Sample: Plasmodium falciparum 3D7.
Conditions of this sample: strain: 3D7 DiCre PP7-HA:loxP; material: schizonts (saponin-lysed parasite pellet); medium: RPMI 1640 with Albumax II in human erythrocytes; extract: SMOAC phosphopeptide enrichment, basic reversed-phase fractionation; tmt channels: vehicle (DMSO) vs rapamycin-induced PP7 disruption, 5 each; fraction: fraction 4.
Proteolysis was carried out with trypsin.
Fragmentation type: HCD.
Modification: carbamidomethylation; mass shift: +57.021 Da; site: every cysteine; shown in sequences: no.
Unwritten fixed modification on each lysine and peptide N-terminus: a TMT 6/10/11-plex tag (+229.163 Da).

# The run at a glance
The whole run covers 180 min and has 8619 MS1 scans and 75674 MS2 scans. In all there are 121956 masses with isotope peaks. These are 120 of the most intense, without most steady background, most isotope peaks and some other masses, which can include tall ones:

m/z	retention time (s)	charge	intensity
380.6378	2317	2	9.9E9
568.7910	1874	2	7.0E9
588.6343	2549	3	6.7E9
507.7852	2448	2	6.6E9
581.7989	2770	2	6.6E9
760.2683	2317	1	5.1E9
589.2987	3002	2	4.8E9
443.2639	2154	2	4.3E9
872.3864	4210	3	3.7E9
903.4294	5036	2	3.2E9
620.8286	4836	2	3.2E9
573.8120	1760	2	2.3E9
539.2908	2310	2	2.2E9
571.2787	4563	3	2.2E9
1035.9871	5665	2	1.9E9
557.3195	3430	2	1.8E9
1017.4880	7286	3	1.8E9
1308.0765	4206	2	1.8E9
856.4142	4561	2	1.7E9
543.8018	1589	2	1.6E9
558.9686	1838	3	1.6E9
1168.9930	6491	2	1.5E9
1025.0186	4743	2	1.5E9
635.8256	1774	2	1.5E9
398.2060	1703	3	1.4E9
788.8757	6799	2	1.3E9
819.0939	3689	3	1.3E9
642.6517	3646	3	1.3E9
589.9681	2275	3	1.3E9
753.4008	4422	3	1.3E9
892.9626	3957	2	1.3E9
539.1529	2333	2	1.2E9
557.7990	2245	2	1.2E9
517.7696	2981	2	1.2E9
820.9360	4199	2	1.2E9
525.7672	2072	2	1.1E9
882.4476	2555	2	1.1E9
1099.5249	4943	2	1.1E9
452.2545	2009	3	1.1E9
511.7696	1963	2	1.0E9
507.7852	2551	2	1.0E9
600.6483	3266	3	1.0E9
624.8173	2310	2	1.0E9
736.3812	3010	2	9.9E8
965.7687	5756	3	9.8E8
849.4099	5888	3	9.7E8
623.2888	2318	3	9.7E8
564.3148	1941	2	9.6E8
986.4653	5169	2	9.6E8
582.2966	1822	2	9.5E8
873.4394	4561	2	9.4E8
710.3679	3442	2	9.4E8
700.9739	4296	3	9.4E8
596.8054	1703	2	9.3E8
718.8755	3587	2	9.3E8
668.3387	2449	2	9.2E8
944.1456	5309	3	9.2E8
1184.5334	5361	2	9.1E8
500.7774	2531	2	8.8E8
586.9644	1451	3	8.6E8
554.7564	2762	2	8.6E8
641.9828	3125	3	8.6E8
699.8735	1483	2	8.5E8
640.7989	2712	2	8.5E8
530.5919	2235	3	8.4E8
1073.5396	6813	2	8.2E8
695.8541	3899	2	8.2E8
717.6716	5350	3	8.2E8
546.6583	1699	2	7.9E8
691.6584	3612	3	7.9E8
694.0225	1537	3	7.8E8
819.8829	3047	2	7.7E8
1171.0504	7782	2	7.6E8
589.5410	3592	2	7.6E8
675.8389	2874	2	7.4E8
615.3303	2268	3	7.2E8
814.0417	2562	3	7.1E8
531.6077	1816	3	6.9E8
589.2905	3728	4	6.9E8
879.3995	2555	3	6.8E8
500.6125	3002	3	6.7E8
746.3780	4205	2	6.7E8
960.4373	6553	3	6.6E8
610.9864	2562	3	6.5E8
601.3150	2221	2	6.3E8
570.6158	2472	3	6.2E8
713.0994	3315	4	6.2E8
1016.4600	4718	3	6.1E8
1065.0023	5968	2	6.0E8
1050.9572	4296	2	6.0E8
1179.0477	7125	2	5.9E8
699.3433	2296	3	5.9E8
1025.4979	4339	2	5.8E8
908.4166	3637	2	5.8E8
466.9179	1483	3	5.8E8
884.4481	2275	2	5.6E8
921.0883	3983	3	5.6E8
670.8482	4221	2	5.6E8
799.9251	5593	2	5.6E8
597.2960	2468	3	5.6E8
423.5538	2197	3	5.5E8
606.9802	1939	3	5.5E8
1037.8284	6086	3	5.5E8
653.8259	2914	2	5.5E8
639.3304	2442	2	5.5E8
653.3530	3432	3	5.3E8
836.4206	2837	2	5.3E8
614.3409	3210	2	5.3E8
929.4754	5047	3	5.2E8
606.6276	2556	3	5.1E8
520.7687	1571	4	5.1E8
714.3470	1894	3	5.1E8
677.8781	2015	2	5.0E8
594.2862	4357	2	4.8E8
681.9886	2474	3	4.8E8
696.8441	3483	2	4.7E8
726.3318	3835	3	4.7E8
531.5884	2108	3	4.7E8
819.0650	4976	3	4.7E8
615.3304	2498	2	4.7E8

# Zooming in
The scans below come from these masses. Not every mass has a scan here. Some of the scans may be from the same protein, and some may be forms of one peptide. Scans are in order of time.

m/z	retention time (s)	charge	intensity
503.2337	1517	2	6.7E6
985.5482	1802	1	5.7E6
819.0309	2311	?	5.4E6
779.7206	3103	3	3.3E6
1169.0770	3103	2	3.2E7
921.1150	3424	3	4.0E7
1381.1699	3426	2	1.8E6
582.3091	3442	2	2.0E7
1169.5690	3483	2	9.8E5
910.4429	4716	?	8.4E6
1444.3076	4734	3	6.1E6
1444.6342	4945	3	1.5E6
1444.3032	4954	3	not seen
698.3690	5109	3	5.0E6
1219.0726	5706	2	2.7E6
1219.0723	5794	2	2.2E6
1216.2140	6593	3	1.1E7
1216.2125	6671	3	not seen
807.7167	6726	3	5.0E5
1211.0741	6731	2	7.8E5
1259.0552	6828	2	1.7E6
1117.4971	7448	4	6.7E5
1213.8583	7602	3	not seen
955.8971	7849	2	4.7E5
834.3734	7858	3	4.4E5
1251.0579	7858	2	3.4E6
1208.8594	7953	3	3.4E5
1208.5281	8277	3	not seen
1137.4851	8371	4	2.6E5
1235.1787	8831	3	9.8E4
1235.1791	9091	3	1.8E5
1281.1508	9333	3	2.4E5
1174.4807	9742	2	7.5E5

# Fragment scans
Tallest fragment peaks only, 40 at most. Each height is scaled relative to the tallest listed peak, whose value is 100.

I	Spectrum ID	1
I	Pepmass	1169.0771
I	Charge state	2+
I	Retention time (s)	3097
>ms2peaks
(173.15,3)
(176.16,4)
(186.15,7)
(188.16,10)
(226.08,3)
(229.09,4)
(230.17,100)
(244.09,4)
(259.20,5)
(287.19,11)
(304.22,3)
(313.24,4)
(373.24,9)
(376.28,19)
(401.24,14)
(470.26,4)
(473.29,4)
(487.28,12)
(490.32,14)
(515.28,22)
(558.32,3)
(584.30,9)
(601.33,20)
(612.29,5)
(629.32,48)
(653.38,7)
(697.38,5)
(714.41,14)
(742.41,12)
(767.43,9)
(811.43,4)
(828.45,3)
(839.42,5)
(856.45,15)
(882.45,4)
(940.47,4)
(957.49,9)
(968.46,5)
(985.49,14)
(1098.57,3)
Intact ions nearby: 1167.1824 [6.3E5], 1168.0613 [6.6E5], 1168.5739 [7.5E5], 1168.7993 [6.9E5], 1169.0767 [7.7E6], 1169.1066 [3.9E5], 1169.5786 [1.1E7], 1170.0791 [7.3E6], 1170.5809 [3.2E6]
Likeliest peptide: GNNNINEIQNDDNYNK [99%]
Labelled peaks: 226.08 [internal NE-H2O] | 229.09 [internal NN] | 230.17 [intact tag] | 244.09 [internal NE] | 259.20 [a_1] | 287.19 [b_1] | 373.24 [a_2] | 376.28 [y_1] | 401.24 [b_2] | 473.29 [y_2-NH3] | 487.28 [a_3] | 490.32 [y_2] | 515.28 [b_3] | 601.33 [a_4] | 612.29 [b_4-NH3] | 629.32 [b_4] | 653.38 [y_3] | 714.41 [a_5] | 742.41 [b_5] | 767.43 [y_4] | 828.45 [a_6] | 839.42 [b_6-NH3] | 856.45 [b_6] | 882.45 [y_5] | 957.49 [a_7] | 968.46 [b_7-NH3] | 985.49 [b_7] | 1098.57 [b_8]

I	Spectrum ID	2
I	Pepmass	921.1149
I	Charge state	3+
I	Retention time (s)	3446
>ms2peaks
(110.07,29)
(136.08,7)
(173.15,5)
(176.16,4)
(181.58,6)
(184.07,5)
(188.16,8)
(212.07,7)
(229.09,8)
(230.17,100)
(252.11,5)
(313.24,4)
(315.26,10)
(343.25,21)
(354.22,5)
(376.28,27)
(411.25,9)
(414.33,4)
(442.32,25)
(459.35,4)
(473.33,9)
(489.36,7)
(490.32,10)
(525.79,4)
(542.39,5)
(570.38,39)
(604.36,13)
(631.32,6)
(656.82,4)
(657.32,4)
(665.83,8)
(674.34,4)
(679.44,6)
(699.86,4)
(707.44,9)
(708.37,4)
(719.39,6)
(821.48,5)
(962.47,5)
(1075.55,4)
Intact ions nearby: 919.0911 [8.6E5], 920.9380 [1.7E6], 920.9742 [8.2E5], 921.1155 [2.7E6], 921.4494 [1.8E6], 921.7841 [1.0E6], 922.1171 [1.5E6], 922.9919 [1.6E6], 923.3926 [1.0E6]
Likeliest peptide: LVQHNNNNNS(+79.97)IELNEDNNK [99%]
Labelled peaks: 110.07 [Imm-H] | 229.09 [internal NN] | 230.17 [intact tag] | 252.11 [internal HN] | 315.26 [a_1] | 343.25 [b_1] | 354.22 [b_4^2+] | 376.28 [y_1] | 411.25 [b_5^2+] | 414.33 [a_2] | 442.32 [b_2] | 490.32 [y_2] | 542.39 [a_3] | 570.38 [b_3] | 604.36 [y_3] | 679.44 [a_4] | 707.44 [b_4] | 719.39 [y_4] | 821.48 [b_5] | 962.47 [y_6] | 1075.55 [y_7]

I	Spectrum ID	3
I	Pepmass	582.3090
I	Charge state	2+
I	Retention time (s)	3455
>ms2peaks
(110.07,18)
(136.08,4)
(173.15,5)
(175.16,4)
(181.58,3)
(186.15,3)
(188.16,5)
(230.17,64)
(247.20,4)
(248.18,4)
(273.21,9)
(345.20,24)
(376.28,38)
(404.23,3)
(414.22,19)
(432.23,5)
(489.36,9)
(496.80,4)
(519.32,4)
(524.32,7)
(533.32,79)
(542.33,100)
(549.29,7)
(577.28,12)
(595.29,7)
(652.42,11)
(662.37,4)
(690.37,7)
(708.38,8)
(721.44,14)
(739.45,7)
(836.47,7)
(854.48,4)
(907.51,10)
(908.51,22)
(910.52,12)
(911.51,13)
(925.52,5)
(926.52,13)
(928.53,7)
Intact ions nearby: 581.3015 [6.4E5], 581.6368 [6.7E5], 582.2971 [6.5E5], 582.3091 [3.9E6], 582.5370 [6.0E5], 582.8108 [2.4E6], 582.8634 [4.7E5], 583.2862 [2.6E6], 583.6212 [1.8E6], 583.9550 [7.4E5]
Likeliest peptide: no confident match

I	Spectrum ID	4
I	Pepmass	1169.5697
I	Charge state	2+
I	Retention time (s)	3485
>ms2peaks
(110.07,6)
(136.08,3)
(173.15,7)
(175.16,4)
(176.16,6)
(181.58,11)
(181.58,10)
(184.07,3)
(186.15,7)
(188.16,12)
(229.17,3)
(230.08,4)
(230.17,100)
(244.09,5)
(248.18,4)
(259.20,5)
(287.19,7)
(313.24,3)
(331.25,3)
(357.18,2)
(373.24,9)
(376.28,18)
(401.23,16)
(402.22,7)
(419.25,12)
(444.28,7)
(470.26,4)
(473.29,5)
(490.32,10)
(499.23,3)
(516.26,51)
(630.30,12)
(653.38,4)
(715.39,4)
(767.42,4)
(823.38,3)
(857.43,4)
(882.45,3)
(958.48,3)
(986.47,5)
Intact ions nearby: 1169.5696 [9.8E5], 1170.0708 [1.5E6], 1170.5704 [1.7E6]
Against scan 1, the neutral mass is about 0.99 Da heavier. The peaks in common include scan 1's b_1, b_2, y_1, y_2, y_3, y_4 and y_5. Shifted by that mass: scan 1's b_3 to 516.26, b_4 to 630.30, b_6 to 857.43, b_7 to 986.47.
Likeliest peptide: GNN(+0.98)NINEIQNDDNYNK [85%]; or GN(+0.98)NNINEIQNDDNYNK [15%]
The peaks do not settle the modification site.
Labelled peaks for the leading candidate: 136.08 [Imm-Y] | 230.08 [internal NN(+0.98)] | 230.17 [intact tag] | 244.09 [internal NE] | 259.20 [a_1] | 287.19 [b_1] | 357.18 [internal INE] | 373.24 [a_2] | 376.28 [y_1] | 401.23 [b_2] | 473.29 [y_2-NH3] | 490.32 [y_2] | 499.23 [b_3-NH3] | 516.26 [b_3] | 630.30 [b_4] | 653.38 [y_3] | 767.42 [y_4] | 857.43 [b_6] | 882.45 [y_5] | 958.48 [a_7] | 986.47 [b_7]

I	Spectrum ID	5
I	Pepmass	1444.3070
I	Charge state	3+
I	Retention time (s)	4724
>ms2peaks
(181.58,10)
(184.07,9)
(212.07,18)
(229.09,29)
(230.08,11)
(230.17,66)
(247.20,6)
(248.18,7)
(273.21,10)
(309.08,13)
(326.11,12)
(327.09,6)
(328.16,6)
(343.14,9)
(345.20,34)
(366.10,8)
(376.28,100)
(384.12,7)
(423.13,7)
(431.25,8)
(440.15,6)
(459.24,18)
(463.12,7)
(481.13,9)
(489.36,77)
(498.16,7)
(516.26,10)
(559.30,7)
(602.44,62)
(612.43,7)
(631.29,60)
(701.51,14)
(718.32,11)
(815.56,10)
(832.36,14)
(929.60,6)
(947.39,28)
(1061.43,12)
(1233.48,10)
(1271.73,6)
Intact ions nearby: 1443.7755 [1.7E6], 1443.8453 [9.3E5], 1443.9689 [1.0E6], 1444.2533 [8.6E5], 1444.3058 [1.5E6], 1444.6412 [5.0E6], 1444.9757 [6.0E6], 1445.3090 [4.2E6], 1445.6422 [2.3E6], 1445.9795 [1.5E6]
Likeliest peptide: DNGDSNDNGDNNNDNGDNNDNGDNNIINNNNNVIIK [90%]
Labelled peaks: 229.09 [internal NN] | 230.08 [internal ND] | 230.17 [intact tag] | 328.16 [internal NNV] | 343.14 [internal NNN] | 345.20 [b_1] | 376.28 [y_1] | 431.25 [a_2] | 459.24 [b_2] | 489.36 [y_2] | 516.26 [b_3] | 602.44 [y_3] | 631.29 [b_4] | 701.51 [y_4] | 718.32 [b_5] | 815.56 [y_5] | 832.36 [b_6] | 929.60 [y_6] | 947.39 [b_7] | 1061.43 [b_8] | 1233.48 [b_10] | 1271.73 [y_9]

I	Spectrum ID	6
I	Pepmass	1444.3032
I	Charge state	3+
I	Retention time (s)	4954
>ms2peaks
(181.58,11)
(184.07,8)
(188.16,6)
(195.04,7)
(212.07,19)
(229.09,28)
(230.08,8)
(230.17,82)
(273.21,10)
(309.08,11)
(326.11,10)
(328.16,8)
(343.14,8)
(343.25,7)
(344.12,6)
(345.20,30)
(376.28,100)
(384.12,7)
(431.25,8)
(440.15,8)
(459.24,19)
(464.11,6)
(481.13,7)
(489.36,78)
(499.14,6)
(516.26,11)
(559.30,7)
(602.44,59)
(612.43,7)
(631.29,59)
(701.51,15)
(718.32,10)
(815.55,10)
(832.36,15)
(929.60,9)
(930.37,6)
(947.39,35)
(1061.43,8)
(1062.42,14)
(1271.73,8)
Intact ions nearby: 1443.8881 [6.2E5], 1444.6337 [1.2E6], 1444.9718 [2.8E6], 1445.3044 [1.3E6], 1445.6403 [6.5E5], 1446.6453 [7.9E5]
Same precursor as scan 5, but 4 min later. Recurring here: scan 5's b_8, y_1, y_2, y_3, y_4, y_5, y_6 and y_9.
Likeliest peptide: DNGDSNDNGDNNNDNGDNNDNGDNNIINNNNNVIIK [90%]
Labelled peaks: 229.09 [internal NN] | 230.08 [internal ND] | 230.17 [intact tag] | 328.16 [internal NNV] | 343.14 [internal NNN] | 344.12 [internal NDN] | 345.20 [b_1] | 376.28 [y_1] | 431.25 [a_2] | 459.24 [b_2] | 489.36 [y_2] | 516.26 [b_3] | 602.44 [y_3] | 631.29 [b_4] | 701.51 [y_4] | 718.32 [b_5] | 815.55 [y_5] | 832.36 [b_6] | 929.60 [y_6] | 930.37 [b_7-NH3] | 947.39 [b_7] | 1061.43 [b_8] | 1271.73 [y_9]

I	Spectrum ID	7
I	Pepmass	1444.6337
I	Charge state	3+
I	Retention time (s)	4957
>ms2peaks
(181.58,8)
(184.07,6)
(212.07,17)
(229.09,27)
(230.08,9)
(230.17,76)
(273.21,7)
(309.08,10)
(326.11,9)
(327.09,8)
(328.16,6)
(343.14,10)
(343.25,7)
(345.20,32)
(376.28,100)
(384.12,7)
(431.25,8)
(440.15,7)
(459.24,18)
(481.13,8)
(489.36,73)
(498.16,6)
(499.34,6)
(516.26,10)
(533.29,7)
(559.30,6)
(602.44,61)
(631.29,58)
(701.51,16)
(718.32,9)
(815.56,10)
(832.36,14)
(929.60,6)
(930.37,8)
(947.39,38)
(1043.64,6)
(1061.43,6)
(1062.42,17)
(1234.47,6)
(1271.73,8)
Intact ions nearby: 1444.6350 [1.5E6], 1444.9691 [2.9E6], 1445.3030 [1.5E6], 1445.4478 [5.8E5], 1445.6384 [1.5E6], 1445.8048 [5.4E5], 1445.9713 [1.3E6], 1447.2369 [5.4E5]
Compared with scan 5, this peptide measures about 0.98 Da heavier. Recurring here: that scan's b_7, y_1, y_2, y_3, y_4, y_5, y_6 and y_9. Moved by the same mass: that scan's b_8 to 1062.42, b_10 to 1234.47.
Likeliest peptide: DNGDSNDN(+0.98)GDNNNDNGDNNDNGDNNIINNNNNVIIK [70%]
Labelled peaks: 229.09 [internal NN] | 230.08 [internal ND] | 230.17 [intact tag] | 328.16 [internal NNV] | 343.14 [internal NNN] | 345.20 [b_1] | 376.28 [y_1] | 431.25 [a_2] | 459.24 [b_2] | 489.36 [y_2] | 516.26 [b_3] | 602.44 [y_3] | 631.29 [b_4] | 701.51 [y_4] | 718.32 [b_5] | 815.56 [y_5] | 832.36 [b_6] | 929.60 [y_6] | 930.37 [b_7-NH3] | 947.39 [b_7] | 1043.64 [y_7] | 1062.42 [b_8] | 1234.47 [b_10] | 1271.73 [y_9]

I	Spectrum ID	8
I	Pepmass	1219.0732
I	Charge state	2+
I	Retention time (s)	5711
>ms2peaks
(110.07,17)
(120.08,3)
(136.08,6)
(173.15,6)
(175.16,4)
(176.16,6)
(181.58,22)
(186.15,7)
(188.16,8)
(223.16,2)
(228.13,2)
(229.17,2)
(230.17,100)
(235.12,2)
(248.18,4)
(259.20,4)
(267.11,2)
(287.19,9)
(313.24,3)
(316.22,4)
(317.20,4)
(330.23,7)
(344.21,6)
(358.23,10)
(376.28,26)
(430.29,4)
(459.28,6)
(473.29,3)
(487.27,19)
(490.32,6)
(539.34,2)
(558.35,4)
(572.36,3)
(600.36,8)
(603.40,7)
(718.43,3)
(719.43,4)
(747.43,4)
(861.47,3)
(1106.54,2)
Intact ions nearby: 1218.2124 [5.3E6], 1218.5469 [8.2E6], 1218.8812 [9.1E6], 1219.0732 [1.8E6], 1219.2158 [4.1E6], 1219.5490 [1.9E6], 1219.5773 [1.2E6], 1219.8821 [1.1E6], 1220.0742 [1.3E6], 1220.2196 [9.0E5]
Likeliest peptide: GAELFNEDS(+79.97)VNM(+15.99)SDINK [55%]; or GAELFNEDSVNM(+15.99)S(+79.97)DINK [45%]
The peaks do not settle the modification site.
Labelled peaks for the leading candidate: 120.08 [Imm-F] | 230.17 [intact tag] | 259.20 [a_1] | 287.19 [b_1] | 330.23 [a_2] | 358.23 [b_2] | 376.28 [y_1] | 459.28 [a_3] | 473.29 [y_2-NH3] | 487.27 [b_3] | 490.32 [y_2] | 572.36 [a_4] | 600.36 [b_4] | 603.40 [y_3] | 718.43 [y_4] | 719.43 [a_5] | 747.43 [b_5] | 861.47 [b_6]

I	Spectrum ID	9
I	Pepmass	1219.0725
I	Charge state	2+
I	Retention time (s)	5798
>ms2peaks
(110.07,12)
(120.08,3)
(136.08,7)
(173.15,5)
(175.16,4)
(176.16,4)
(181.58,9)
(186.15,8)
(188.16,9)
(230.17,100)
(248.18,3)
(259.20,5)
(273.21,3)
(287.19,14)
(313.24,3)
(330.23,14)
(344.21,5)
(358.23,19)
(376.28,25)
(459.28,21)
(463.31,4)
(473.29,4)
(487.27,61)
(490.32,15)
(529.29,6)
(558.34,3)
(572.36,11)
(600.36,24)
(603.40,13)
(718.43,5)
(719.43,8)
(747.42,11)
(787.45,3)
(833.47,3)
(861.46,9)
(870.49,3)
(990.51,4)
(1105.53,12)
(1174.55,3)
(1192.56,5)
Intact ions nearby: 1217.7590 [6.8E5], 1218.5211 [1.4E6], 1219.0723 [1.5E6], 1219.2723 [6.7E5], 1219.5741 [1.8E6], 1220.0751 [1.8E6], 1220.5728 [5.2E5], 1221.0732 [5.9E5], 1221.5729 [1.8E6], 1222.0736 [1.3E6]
Likeliest peptide: GAELFNEDSVNM(+15.99)S(+79.97)DINK [95%]
Labelled peaks: 120.08 [Imm-F] | 230.17 [intact tag] | 259.20 [a_1] | 287.19 [b_1] | 330.23 [a_2] | 358.23 [b_2] | 376.28 [y_1] | 459.28 [a_3] | 473.29 [y_2-NH3] | 487.27 [b_3] | 490.32 [y_2] | 572.36 [a_4] | 600.36 [b_4] | 603.40 [y_3] | 718.43 [y_4] | 719.43 [a_5] | 747.42 [b_5] | 787.45 [y_5-H3PO4] | 833.47 [a_6] | 861.46 [b_6] | 990.51 [b_7] | 1105.53 [b_8] | 1174.55 [b_9-H2O] | 1192.56 [b_9]

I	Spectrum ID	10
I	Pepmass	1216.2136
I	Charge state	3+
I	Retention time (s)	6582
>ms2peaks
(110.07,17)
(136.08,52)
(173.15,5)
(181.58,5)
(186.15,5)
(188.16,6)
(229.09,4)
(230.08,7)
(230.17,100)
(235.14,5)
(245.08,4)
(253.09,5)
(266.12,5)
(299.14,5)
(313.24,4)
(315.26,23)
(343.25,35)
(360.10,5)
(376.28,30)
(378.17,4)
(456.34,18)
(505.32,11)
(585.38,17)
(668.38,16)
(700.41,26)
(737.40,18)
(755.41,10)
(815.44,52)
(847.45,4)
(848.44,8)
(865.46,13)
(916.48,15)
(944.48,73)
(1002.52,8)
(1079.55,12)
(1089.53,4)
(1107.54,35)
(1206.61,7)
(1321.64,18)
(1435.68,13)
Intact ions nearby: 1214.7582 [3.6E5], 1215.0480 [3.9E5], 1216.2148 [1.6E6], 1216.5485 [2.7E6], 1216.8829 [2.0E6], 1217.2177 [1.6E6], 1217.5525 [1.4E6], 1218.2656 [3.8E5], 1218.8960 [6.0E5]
Likeliest peptide: ILEDDEYVDNIYYNNTNNDHQS(+79.97)YEK [98%]
Labelled peaks: 110.07 [Imm-H] | 136.08 [Imm-Y] | 229.09 [internal NN] | 230.08 [internal DN] | 230.17 [intact tag] | 245.08 [internal ED] | 253.09 [internal DH] | 266.12 [internal HQ] | 315.26 [a_1] | 343.25 [b_1] | 360.10 [internal EDD] | 376.28 [y_1] | 378.17 [internal YVD] | 456.34 [b_2] | 505.32 [y_2] | 585.38 [b_3] | 668.38 [y_3] | 700.41 [b_4] | 737.40 [y_4-H3PO4] | 815.44 [b_5] | 865.46 [y_5-H3PO4] | 916.48 [a_6] | 944.48 [b_6] | 1002.52 [y_6-H3PO4] | 1079.55 [a_7] | 1089.53 [b_7-H2O] | 1107.54 [b_7] | 1206.61 [b_8] | 1321.64 [b_9] | 1435.68 [b_10]

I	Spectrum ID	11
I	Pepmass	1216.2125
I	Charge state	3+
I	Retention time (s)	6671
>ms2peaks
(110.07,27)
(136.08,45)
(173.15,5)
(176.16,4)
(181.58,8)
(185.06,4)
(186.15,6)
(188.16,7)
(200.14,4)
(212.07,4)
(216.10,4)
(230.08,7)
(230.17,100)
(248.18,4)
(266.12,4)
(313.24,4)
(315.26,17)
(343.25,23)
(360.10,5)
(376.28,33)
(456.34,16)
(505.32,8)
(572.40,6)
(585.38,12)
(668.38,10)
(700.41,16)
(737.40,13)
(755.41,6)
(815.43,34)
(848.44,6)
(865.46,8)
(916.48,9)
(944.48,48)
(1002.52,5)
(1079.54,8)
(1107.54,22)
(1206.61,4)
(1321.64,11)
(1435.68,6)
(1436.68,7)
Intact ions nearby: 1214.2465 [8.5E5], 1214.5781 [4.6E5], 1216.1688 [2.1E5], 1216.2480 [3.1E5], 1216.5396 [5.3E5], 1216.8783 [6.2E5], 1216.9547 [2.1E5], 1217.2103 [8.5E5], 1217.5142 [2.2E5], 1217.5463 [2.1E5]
Same precursor as scan 10. Recurring here: that scan's b_6, b_7, b_8, b_9, b_10, y_1, y_2 and y_3.
Likeliest peptide: ILEDDEYVDNIYYNNTNNDHQS(+79.97)YEK [90%]
Labelled peaks: 110.07 [Imm-H] | 136.08 [Imm-Y] | 216.10 [internal NT] | 230.08 [internal DN] | 230.17 [intact tag] | 266.12 [internal HQ] | 315.26 [a_1] | 343.25 [b_1] | 360.10 [internal EDD] | 376.28 [y_1] | 456.34 [b_2] | 505.32 [y_2] | 585.38 [b_3] | 668.38 [y_3] | 700.41 [b_4] | 737.40 [y_4-H3PO4] | 815.43 [b_5] | 865.46 [y_5-H3PO4] | 916.48 [a_6] | 944.48 [b_6] | 1002.52 [y_6-H3PO4] | 1079.54 [a_7] | 1107.54 [b_7] | 1206.61 [b_8] | 1321.64 [b_9] | 1435.68 [b_10] | 1436.68 [b_10 iso1]

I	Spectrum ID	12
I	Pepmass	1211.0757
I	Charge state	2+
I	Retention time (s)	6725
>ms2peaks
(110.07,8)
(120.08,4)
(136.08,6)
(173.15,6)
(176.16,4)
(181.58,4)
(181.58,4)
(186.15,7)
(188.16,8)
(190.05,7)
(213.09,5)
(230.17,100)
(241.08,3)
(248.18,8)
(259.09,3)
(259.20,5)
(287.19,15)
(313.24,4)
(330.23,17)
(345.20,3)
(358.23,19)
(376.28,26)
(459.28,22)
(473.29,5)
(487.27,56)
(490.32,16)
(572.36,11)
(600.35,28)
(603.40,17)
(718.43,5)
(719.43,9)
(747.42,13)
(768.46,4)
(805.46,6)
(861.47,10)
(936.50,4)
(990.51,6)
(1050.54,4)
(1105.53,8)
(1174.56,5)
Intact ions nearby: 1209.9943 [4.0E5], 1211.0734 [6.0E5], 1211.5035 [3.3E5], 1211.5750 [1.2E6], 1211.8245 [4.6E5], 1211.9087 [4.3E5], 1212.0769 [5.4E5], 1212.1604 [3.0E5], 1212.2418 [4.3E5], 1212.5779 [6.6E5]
Relative to scan 9, this peptide measures about 15.99 Da lighter. The peaks in common include scan 9's b_5, b_6, b_7, b_8, y_1, y_2, y_3 and y_4.
Likeliest peptide: GAELFNEDS(+79.97)VNMSDINK [99%]
Labelled peaks: 120.08 [Imm-F] | 230.17 [intact tag] | 259.20 [a_1] | 287.19 [b_1] | 330.23 [a_2] | 358.23 [b_2] | 376.28 [y_1] | 459.28 [a_3] | 473.29 [y_2-NH3] | 487.27 [b_3] | 490.32 [y_2] | 572.36 [a_4] | 600.35 [b_4] | 603.40 [y_3] | 718.43 [y_4] | 719.43 [a_5] | 747.42 [b_5] | 805.46 [y_5] | 861.47 [b_6] | 936.50 [y_6] | 990.51 [b_7] | 1050.54 [y_7] | 1105.53 [b_8] | 1174.56 [b_9-H3PO4]

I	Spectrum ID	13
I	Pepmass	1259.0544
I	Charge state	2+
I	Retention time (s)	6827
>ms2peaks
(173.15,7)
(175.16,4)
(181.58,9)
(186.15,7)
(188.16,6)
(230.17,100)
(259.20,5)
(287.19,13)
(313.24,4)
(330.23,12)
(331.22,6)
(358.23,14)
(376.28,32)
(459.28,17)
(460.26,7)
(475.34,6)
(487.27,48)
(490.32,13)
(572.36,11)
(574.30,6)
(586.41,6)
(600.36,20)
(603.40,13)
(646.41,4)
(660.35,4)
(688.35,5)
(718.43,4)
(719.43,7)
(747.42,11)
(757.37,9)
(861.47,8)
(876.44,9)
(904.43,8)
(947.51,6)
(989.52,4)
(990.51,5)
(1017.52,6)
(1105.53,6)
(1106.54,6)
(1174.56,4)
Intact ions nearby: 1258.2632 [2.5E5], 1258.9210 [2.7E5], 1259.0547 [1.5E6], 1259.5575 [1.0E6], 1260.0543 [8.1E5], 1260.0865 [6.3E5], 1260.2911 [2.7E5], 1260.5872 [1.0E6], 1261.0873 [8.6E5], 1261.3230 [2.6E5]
Relative to scan 9, the neutral mass is about 79.96 Da heavier. The peaks in common include scan 9's b_5, b_6, b_7, b_8, y_1, y_2, y_3 and y_4.
Likeliest peptide: GAELFNEDS(+79.97)VNM(+15.99)S(+79.97)DINK [99%]
Labelled peaks: 230.17 [intact tag] | 259.20 [a_1] | 287.19 [b_1] | 330.23 [a_2] | 358.23 [b_2] | 376.28 [y_1] | 459.28 [a_3] | 487.27 [b_3] | 490.32 [y_2] | 572.36 [a_4] | 574.30 [y_8-H3PO4^2+] | 600.36 [b_4] | 603.40 [y_3] | 718.43 [y_4] | 719.43 [a_5] | 747.42 [b_5] | 861.47 [b_6] | 990.51 [b_7] | 1105.53 [b_8] | 1106.54 [b_8 iso1] | 1174.56 [b_9-H3PO4]

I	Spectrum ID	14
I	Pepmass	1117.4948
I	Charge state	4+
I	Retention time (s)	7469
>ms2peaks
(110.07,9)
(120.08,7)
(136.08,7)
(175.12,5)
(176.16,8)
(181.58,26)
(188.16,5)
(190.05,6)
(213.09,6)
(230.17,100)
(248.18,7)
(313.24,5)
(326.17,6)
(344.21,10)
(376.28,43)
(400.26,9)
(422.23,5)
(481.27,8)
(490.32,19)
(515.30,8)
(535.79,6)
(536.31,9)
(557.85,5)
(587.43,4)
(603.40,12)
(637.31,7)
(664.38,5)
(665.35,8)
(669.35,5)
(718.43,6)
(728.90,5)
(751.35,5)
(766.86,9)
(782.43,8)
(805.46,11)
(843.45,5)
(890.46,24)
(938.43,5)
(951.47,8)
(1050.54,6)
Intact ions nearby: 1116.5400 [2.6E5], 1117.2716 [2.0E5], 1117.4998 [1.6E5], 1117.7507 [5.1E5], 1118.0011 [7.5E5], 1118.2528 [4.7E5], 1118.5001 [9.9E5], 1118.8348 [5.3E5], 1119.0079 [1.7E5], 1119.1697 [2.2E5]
Likeliest peptide: NHSTILT(+79.97)DDNTS(+79.97)DDKGAELFNEDS(+79.97)VNMSDINK [25%]; or NHSTILT(+79.97)DDNT(+79.97)S(+79.97)DDKGAELFNEDSVNMSDINK [15%]; or NHSTILT(+79.97)DDNT(+79.97)SDDKGAELFNEDS(+79.97)VNMSDINK [15%]; or NHSTILTDDNT(+79.97)S(+79.97)DDKGAELFNEDS(+79.97)VNMSDINK [10%]
The peaks do not settle the modification site.
Labelled peaks for the leading candidate: 110.07 [Imm-H] | 120.08 [Imm-F] | 230.17 [intact tag] | 326.17 [b_4-H2O^2+] | 344.21 [b_1] | 376.28 [y_1] | 481.27 [b_2] | 490.32 [y_2] | 603.40 [y_3] | 669.35 [b_4] | 718.43 [y_4] | 782.43 [b_5] | 805.46 [y_5] | 1050.54 [y_7]

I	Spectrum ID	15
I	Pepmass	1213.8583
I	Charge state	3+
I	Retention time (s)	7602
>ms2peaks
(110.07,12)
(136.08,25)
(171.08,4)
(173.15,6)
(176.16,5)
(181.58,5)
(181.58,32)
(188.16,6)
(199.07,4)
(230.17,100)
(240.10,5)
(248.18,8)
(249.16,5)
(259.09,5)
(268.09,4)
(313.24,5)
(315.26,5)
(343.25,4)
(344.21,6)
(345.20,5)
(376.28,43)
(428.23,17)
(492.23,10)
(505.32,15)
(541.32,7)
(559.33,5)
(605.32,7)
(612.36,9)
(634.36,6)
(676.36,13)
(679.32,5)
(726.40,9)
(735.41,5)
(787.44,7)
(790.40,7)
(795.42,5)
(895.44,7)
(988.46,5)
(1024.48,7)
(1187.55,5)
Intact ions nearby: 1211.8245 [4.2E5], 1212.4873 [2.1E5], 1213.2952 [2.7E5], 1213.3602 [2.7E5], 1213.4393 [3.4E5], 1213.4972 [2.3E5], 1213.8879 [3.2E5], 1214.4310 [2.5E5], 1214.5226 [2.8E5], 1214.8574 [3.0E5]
Likeliest peptide: M(+15.99)DLANS(+79.97)EQNYLEGDLTSDMYECTEEK [50%]; or M(+15.99)DLANSEQNY(+79.97)LEGDLTSDMYECTEEK [15%]; or M(+15.99)DLANSEQNYLEGDLTS(+79.97)DMYECTEEK [10%]; or M(+15.99)DLANSEQNYLEGDLT(+79.97)SDMYECTEEK [10%]
The peaks do not settle the modification site.
Labelled peaks for the leading candidate: 136.08 [Imm-Y] | 230.17 [intact tag] | 376.28 [y_1] | 428.23 [b_2-CH4SO] | 492.23 [b_2] | 505.32 [y_2] | 541.32 [b_3-CH4SO] | 605.32 [b_3] | 612.36 [b_4-CH4SO] | 634.36 [y_3] | 676.36 [b_4] | 726.40 [b_5-CH4SO] | 735.41 [y_4] | 790.40 [b_5] | 895.44 [y_5] | 988.46 [b_7-H3PO4] | 1024.48 [y_6] | 1187.55 [y_7]

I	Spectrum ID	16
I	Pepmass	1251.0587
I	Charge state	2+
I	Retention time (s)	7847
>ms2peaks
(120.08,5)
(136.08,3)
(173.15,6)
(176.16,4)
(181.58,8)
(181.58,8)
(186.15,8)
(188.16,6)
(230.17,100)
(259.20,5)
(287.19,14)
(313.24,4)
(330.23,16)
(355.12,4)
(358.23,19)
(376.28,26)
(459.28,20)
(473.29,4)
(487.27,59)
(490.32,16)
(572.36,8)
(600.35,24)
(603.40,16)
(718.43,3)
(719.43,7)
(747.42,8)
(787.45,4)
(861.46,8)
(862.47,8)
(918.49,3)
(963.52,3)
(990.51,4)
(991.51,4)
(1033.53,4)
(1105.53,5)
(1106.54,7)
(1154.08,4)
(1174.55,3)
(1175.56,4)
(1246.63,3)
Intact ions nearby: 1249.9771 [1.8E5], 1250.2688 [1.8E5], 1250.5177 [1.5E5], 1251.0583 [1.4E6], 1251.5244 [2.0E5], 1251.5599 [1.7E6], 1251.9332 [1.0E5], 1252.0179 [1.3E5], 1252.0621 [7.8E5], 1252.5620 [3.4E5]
Against scan 12, this peptide measures about 79.97 Da heavier. Shared peaks include scan 12's b_5, b_6, b_7, b_8, y_1, y_2, y_3 and y_4.
Likeliest peptide: GAELFNEDS(+79.97)VNMS(+79.97)DINK [99%]
Labelled peaks: 120.08 [Imm-F] | 230.17 [intact tag] | 259.20 [a_1] | 287.19 [b_1] | 330.23 [a_2] | 358.23 [b_2] | 376.28 [y_1] | 459.28 [a_3] | 473.29 [y_2-NH3] | 487.27 [b_3] | 490.32 [y_2] | 572.36 [a_4] | 600.35 [b_4] | 603.40 [y_3] | 718.43 [y_4] | 719.43 [a_5] | 747.42 [b_5] | 787.45 [y_5-H3PO4] | 861.46 [b_6] | 862.47 [b_6 iso1] | 918.49 [y_6-H3PO4] | 990.51 [b_7] | 991.51 [b_7 iso1] | 1105.53 [b_8] | 1174.55 [b_9-H3PO4]

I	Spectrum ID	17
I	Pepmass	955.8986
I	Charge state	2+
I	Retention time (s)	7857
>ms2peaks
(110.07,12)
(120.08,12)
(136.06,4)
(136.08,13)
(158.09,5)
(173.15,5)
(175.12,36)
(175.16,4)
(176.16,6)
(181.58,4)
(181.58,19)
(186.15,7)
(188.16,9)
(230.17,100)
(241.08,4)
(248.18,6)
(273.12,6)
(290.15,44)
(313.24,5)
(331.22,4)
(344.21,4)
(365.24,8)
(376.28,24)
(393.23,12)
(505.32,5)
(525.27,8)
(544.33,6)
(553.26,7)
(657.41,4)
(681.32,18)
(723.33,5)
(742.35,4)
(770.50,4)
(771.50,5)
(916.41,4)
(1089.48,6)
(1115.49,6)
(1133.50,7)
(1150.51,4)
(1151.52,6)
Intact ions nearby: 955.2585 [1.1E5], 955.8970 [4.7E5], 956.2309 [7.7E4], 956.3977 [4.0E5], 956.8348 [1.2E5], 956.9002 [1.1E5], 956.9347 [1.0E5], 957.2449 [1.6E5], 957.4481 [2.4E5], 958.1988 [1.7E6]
Likeliest peptide: YCTS(+79.97)FFDIYDDR [65%]; or YCT(+79.97)SFFDIYDDR [35%]
The peaks do not settle the modification site.
Labelled peaks for the leading candidate: 120.08 [Imm-F] | 136.08 [Imm-Y] | 158.09 [y_1-NH3] | 175.12 [y_1] | 230.17 [intact tag] | 273.12 [y_2-NH3] | 290.15 [y_2] | 365.24 [a_1] | 393.23 [b_1] | 525.27 [a_2] | 553.26 [b_2] | 681.32 [y_5] | 723.33 [b_4-H3PO4]

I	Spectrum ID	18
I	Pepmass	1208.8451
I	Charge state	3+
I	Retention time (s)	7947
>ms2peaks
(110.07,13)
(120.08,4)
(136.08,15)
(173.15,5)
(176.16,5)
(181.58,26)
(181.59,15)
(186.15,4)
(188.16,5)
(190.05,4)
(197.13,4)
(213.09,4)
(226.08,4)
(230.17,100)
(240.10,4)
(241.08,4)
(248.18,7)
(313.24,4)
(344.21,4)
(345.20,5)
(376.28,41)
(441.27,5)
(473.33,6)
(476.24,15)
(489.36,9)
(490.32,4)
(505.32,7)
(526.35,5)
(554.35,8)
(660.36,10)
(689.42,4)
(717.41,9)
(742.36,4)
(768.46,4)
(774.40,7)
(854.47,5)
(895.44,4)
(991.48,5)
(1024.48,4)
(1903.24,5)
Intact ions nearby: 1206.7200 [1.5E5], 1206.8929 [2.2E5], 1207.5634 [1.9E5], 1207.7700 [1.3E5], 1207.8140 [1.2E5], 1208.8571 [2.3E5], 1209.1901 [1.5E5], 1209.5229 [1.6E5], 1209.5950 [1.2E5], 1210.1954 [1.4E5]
Likeliest peptide: MDLANSEQN(+0.98)Y(+79.97)LEGDLTSDMYECTEEK [45%]; or MDLANSEQ(+0.98)NY(+79.97)LEGDLTSDMYECTEEK [10%]; or MDLANSEQNYLEGDLTS(+79.97)DMYECTEEK as its M+1 isotope [10%]; or MDLANS(+79.97)EQNYLEGDLTSDMYECTEEK as its M+1 isotope [10%]
Labelled peaks for the leading candidate: 136.08 [Imm-Y] | 230.17 [intact tag] | 376.28 [y_1] | 476.24 [b_2] | 505.32 [y_2] | 660.36 [b_4] | 774.40 [b_5] | 895.44 [y_5] | 1024.48 [y_6]

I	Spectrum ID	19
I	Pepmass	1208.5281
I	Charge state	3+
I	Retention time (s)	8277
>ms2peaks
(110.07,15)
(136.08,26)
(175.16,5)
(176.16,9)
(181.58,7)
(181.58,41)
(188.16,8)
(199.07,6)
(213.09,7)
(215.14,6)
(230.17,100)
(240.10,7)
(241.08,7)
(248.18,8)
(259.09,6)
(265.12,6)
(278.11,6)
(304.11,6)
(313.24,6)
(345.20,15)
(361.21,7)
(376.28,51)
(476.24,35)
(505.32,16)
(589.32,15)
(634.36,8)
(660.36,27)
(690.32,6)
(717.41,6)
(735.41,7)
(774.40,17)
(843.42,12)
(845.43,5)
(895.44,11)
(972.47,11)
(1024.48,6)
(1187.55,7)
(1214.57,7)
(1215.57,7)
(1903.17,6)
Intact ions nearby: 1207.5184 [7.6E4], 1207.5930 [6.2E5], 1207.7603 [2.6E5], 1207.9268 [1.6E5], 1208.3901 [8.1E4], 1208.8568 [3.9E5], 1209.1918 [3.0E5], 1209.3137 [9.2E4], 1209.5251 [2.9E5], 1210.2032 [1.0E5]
Likeliest peptide: MDLANS(+79.97)EQNYLEGDLTSDMYECTEEK [80%]
Labelled peaks: 136.08 [Imm-Y] | 215.14 [internal LT] | 230.17 [intact tag] | 241.08 [internal EE-H2O] | 259.09 [internal EE] | 278.11 [internal NY] | 304.11 [internal TSD] | 361.21 [b_1] | 376.28 [y_1] | 476.24 [b_2] | 505.32 [y_2] | 589.32 [b_3] | 634.36 [y_3] | 660.36 [b_4] | 735.41 [y_4] | 774.40 [b_5] | 843.42 [b_6-H3PO4] | 895.44 [y_5] | 972.47 [b_7-H3PO4] | 1024.48 [y_6] | 1187.55 [y_7] | 1214.57 [b_9-H3PO4] | 1215.57 [b_9-H3PO4 iso1]

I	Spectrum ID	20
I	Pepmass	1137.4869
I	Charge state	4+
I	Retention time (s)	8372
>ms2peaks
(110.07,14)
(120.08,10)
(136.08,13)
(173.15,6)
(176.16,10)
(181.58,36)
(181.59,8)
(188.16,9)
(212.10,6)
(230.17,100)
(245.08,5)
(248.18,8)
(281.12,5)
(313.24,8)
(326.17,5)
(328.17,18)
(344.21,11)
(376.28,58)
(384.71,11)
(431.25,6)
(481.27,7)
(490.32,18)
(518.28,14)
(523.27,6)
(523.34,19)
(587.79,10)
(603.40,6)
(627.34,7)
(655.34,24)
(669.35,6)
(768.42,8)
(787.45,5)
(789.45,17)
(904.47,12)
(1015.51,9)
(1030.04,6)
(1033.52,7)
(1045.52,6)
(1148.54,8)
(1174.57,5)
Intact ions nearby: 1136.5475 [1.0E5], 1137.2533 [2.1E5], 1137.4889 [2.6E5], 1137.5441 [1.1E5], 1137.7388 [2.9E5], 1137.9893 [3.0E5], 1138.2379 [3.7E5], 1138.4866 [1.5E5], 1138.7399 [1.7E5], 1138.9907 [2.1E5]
Likeliest peptide: unidentified

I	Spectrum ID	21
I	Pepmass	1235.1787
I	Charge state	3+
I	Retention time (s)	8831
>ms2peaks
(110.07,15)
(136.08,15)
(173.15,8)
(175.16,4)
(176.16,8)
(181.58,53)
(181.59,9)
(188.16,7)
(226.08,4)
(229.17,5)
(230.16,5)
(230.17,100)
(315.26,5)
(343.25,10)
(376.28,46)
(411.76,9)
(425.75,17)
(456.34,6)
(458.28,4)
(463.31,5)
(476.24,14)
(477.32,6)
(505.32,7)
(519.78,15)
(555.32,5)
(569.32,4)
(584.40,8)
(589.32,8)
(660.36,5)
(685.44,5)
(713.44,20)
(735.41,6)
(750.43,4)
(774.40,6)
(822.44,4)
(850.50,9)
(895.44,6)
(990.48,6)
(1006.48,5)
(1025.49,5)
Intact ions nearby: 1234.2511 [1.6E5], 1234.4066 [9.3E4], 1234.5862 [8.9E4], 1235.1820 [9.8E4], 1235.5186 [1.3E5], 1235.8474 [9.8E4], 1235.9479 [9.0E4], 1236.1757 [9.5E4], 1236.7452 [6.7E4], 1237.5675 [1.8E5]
Likeliest peptide: MDLANSEQNY(+79.97)LEGDLTSDMY(+79.97)ECTEEK [20%]; or MDLANSEQNY(+79.97)LEGDLTS(+79.97)DMYECTEEK [15%]; or MDLANSEQNY(+79.97)LEGDLT(+79.97)SDMYECTEEK [10%]; or MDLANSEQNYLEGDLT(+79.97)S(+79.97)DMYECTEEK [10%]
The peaks do not settle the modification site.
Labelled peaks for the leading candidate: 136.08 [Imm-Y] | 230.17 [intact tag] | 376.28 [y_1] | 476.24 [b_2] | 505.32 [y_2] | 589.32 [b_3] | 660.36 [b_4] | 735.41 [y_4] | 774.40 [b_5] | 895.44 [y_5] | 990.48 [b_7]

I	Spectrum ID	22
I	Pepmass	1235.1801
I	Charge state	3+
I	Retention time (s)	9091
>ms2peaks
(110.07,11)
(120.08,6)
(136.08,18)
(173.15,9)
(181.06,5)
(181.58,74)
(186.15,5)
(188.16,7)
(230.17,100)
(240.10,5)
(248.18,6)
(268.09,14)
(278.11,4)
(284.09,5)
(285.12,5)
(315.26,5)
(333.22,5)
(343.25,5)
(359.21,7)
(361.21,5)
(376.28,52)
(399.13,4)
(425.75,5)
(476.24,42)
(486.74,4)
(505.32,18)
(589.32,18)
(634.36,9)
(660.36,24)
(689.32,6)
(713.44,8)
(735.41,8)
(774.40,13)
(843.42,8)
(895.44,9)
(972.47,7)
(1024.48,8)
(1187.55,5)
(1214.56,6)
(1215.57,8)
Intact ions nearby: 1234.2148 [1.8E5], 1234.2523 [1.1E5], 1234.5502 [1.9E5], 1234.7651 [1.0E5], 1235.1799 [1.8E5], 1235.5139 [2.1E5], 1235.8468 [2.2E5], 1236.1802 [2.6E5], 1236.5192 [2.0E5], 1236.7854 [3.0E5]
Likeliest peptide: MDLANS(+79.97)EQNYLEGDLTS(+79.97)DMYECTEEK [50%]; or MDLANS(+79.97)EQNYLEGDLT(+79.97)SDMYECTEEK [35%]; or MDLANS(+79.97)EQNY(+79.97)LEGDLTSDMYECTEEK [10%]
The peaks do not settle the modification site.
Labelled peaks for the leading candidate: 136.08 [Imm-Y] | 230.17 [intact tag] | 278.11 [internal NY] | 333.22 [a_1] | 361.21 [b_1] | 376.28 [y_1] | 476.24 [b_2] | 505.32 [y_2] | 589.32 [b_3] | 634.36 [y_3] | 660.36 [b_4] | 735.41 [y_4] | 774.40 [b_5] | 843.42 [b_6-H3PO4] | 895.44 [y_5] | 972.47 [b_7-H3PO4] | 1024.48 [y_6] | 1187.55 [y_7] | 1214.56 [b_9-H3PO4] | 1215.57 [b_9-H3PO4 iso1]

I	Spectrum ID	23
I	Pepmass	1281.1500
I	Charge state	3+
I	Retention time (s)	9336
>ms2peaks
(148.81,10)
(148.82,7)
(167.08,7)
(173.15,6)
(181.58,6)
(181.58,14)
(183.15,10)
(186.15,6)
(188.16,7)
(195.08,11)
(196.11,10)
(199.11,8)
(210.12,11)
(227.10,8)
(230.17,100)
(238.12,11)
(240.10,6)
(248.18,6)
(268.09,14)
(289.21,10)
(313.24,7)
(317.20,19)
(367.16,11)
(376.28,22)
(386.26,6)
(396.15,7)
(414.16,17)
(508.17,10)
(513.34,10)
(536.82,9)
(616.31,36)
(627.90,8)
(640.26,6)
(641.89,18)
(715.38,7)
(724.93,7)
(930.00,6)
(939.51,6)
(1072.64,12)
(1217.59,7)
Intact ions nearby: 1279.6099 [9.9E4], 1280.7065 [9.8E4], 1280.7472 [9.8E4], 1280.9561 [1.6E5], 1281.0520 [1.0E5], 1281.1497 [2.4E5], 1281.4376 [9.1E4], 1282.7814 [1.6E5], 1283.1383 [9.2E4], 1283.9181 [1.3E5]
Likeliest peptide: no reliable match

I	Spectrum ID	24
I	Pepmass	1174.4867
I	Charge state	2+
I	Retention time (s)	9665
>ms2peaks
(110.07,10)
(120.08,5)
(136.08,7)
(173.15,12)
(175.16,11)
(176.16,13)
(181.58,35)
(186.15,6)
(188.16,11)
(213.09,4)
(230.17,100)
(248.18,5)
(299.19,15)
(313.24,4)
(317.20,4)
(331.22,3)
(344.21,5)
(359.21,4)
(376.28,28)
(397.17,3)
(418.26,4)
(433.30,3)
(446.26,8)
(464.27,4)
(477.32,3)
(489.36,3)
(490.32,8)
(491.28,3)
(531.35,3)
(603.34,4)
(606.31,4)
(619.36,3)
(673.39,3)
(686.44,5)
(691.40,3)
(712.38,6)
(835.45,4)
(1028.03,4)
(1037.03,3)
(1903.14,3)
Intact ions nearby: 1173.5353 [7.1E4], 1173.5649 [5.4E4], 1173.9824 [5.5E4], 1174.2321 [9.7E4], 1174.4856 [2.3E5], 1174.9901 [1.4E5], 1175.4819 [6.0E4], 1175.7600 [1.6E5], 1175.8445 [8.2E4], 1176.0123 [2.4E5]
Likeliest peptide: SFINS(+79.97)ES(+79.97)FNFS(+79.97)ENK [70%]; or S(+79.97)FINS(+79.97)ESFNFS(+79.97)ENK [10%]; or S(+79.97)FINSES(+79.97)FNFS(+79.97)ENK [10%]
The peaks do not settle the modification site.
Labelled peaks for the leading candidate: 120.08 [Imm-F] | 230.17 [intact tag] | 317.20 [b_1] | 376.28 [y_1] | 446.26 [b_2-H2O] | 464.27 [b_2] | 490.32 [y_2] | 619.36 [y_3] | 673.39 [b_4-H2O] | 691.40 [b_4] | 835.45 [y_5-H3PO4]

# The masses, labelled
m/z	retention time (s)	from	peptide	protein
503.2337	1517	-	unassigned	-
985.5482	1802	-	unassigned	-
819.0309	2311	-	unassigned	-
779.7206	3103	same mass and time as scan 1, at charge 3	GNNNINEIQNDDNYNK	Dipeptidyl peptidase 1 (Q8I1Y2)
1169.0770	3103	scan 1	GNNNINEIQNDDNYNK	Dipeptidyl peptidase 1 (Q8I1Y2)
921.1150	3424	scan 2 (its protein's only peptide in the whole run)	LVQHNNNNNS(+79.97)IELNEDNNK	Selenide water dikinase, putative (Q8I348) (rests on one peptide)
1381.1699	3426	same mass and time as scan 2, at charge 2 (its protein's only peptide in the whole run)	LVQHNNNNNS(+79.97)IELNEDNNK	Selenide water dikinase, putative (Q8I348) (rests on one peptide)
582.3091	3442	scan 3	unassigned	-
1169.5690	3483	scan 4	GNN(+0.98)NINEIQNDDNYNK (site uncertain)	Dipeptidyl peptidase 1 (Q8I1Y2)
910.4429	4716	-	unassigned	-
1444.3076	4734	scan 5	DNGDSNDNGDNNNDNGDNNDNGDNNIINNNNNVIIK	Dipeptidyl peptidase 1 (Q8I1Y2)
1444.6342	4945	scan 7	DNGDSNDN(+0.98)GDNNNDNGDNNDNGDNNIINNNNNVIIK (uncertain)	Dipeptidyl peptidase 1 (Q8I1Y2), if the peptide is right
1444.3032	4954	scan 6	DNGDSNDNGDNNNDNGDNNDNGDNNIINNNNNVIIK	Dipeptidyl peptidase 1 (Q8I1Y2)
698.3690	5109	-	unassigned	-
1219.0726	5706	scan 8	GAELFNEDS(+79.97)VNM(+15.99)SDINK (site uncertain)	Translation initiation factor eIF2B subunit epsilon (A0A144A0U7)
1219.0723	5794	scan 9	GAELFNEDSVNM(+15.99)S(+79.97)DINK	Translation initiation factor eIF2B subunit epsilon (A0A144A0U7)
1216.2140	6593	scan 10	ILEDDEYVDNIYYNNTNNDHQS(+79.97)YEK	Uncharacterized protein (Q9U0K9)
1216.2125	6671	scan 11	ILEDDEYVDNIYYNNTNNDHQS(+79.97)YEK	Uncharacterized protein (Q9U0K9)
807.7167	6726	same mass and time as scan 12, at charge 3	GAELFNEDS(+79.97)VNMSDINK	Translation initiation factor eIF2B subunit epsilon (A0A144A0U7)
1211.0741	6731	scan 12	GAELFNEDS(+79.97)VNMSDINK	Translation initiation factor eIF2B subunit epsilon (A0A144A0U7)
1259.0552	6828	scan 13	GAELFNEDS(+79.97)VNM(+15.99)S(+79.97)DINK	Translation initiation factor eIF2B subunit epsilon (A0A144A0U7)
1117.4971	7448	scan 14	NHSTILT(+79.97)DDNTS(+79.97)DDKGAELFNEDS(+79.97)VNMSDINK (only a guess)	Translation initiation factor eIF2B subunit epsilon (A0A144A0U7), if the peptide is right
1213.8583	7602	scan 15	M(+15.99)DLANS(+79.97)EQNYLEGDLTSDMYECTEEK (site uncertain)	Uncharacterized protein (Q9U0K9)
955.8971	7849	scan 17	YCTS(+79.97)FFDIYDDR (site uncertain)	Uncharacterized protein (Q9U0K9)
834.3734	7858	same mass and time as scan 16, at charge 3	GAELFNEDS(+79.97)VNMS(+79.97)DINK	Translation initiation factor eIF2B subunit epsilon (A0A144A0U7)
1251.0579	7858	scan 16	GAELFNEDS(+79.97)VNMS(+79.97)DINK	Translation initiation factor eIF2B subunit epsilon (A0A144A0U7)
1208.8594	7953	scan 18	MDLANSEQN(+0.98)Y(+79.97)LEGDLTSDMYECTEEK (only a guess)	Uncharacterized protein (Q9U0K9), if the peptide is right
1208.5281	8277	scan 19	MDLANS(+79.97)EQNYLEGDLTSDMYECTEEK (uncertain)	Uncharacterized protein (Q9U0K9), if the peptide is right
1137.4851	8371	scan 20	unassigned	-
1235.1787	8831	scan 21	MDLANSEQNY(+79.97)LEGDLTSDMY(+79.97)ECTEEK (only a guess)	Uncharacterized protein (Q9U0K9), if the peptide is right
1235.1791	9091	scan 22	MDLANS(+79.97)EQNYLEGDLTS(+79.97)DMYECTEEK (site uncertain)	Uncharacterized protein (Q9U0K9)
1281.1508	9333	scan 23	unassigned	-
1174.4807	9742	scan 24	SFINS(+79.97)ES(+79.97)FNFS(+79.97)ENK (site uncertain)	Uncharacterized protein (Q9U0K9)

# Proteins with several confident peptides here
- Scans 1, 4, 5 and 6: 2 peptides of Dipeptidyl peptidase 1 (PF3D7_0404700, Q8I1Y2). These scans cover residues 291-306 and 857-892 of its 939 residues. Scan 7 may belong here too.
- Scans 10, 11, 15, 17, 22 and 24: 4 peptides of Uncharacterized protein (PF3D7_0407700, Q9U0K9). These scans cover residues 939-964, 1019-1032, 1139-1150 and 1183-1207 of its 1629 residues. Scans 18, 19 and 21 may belong here too.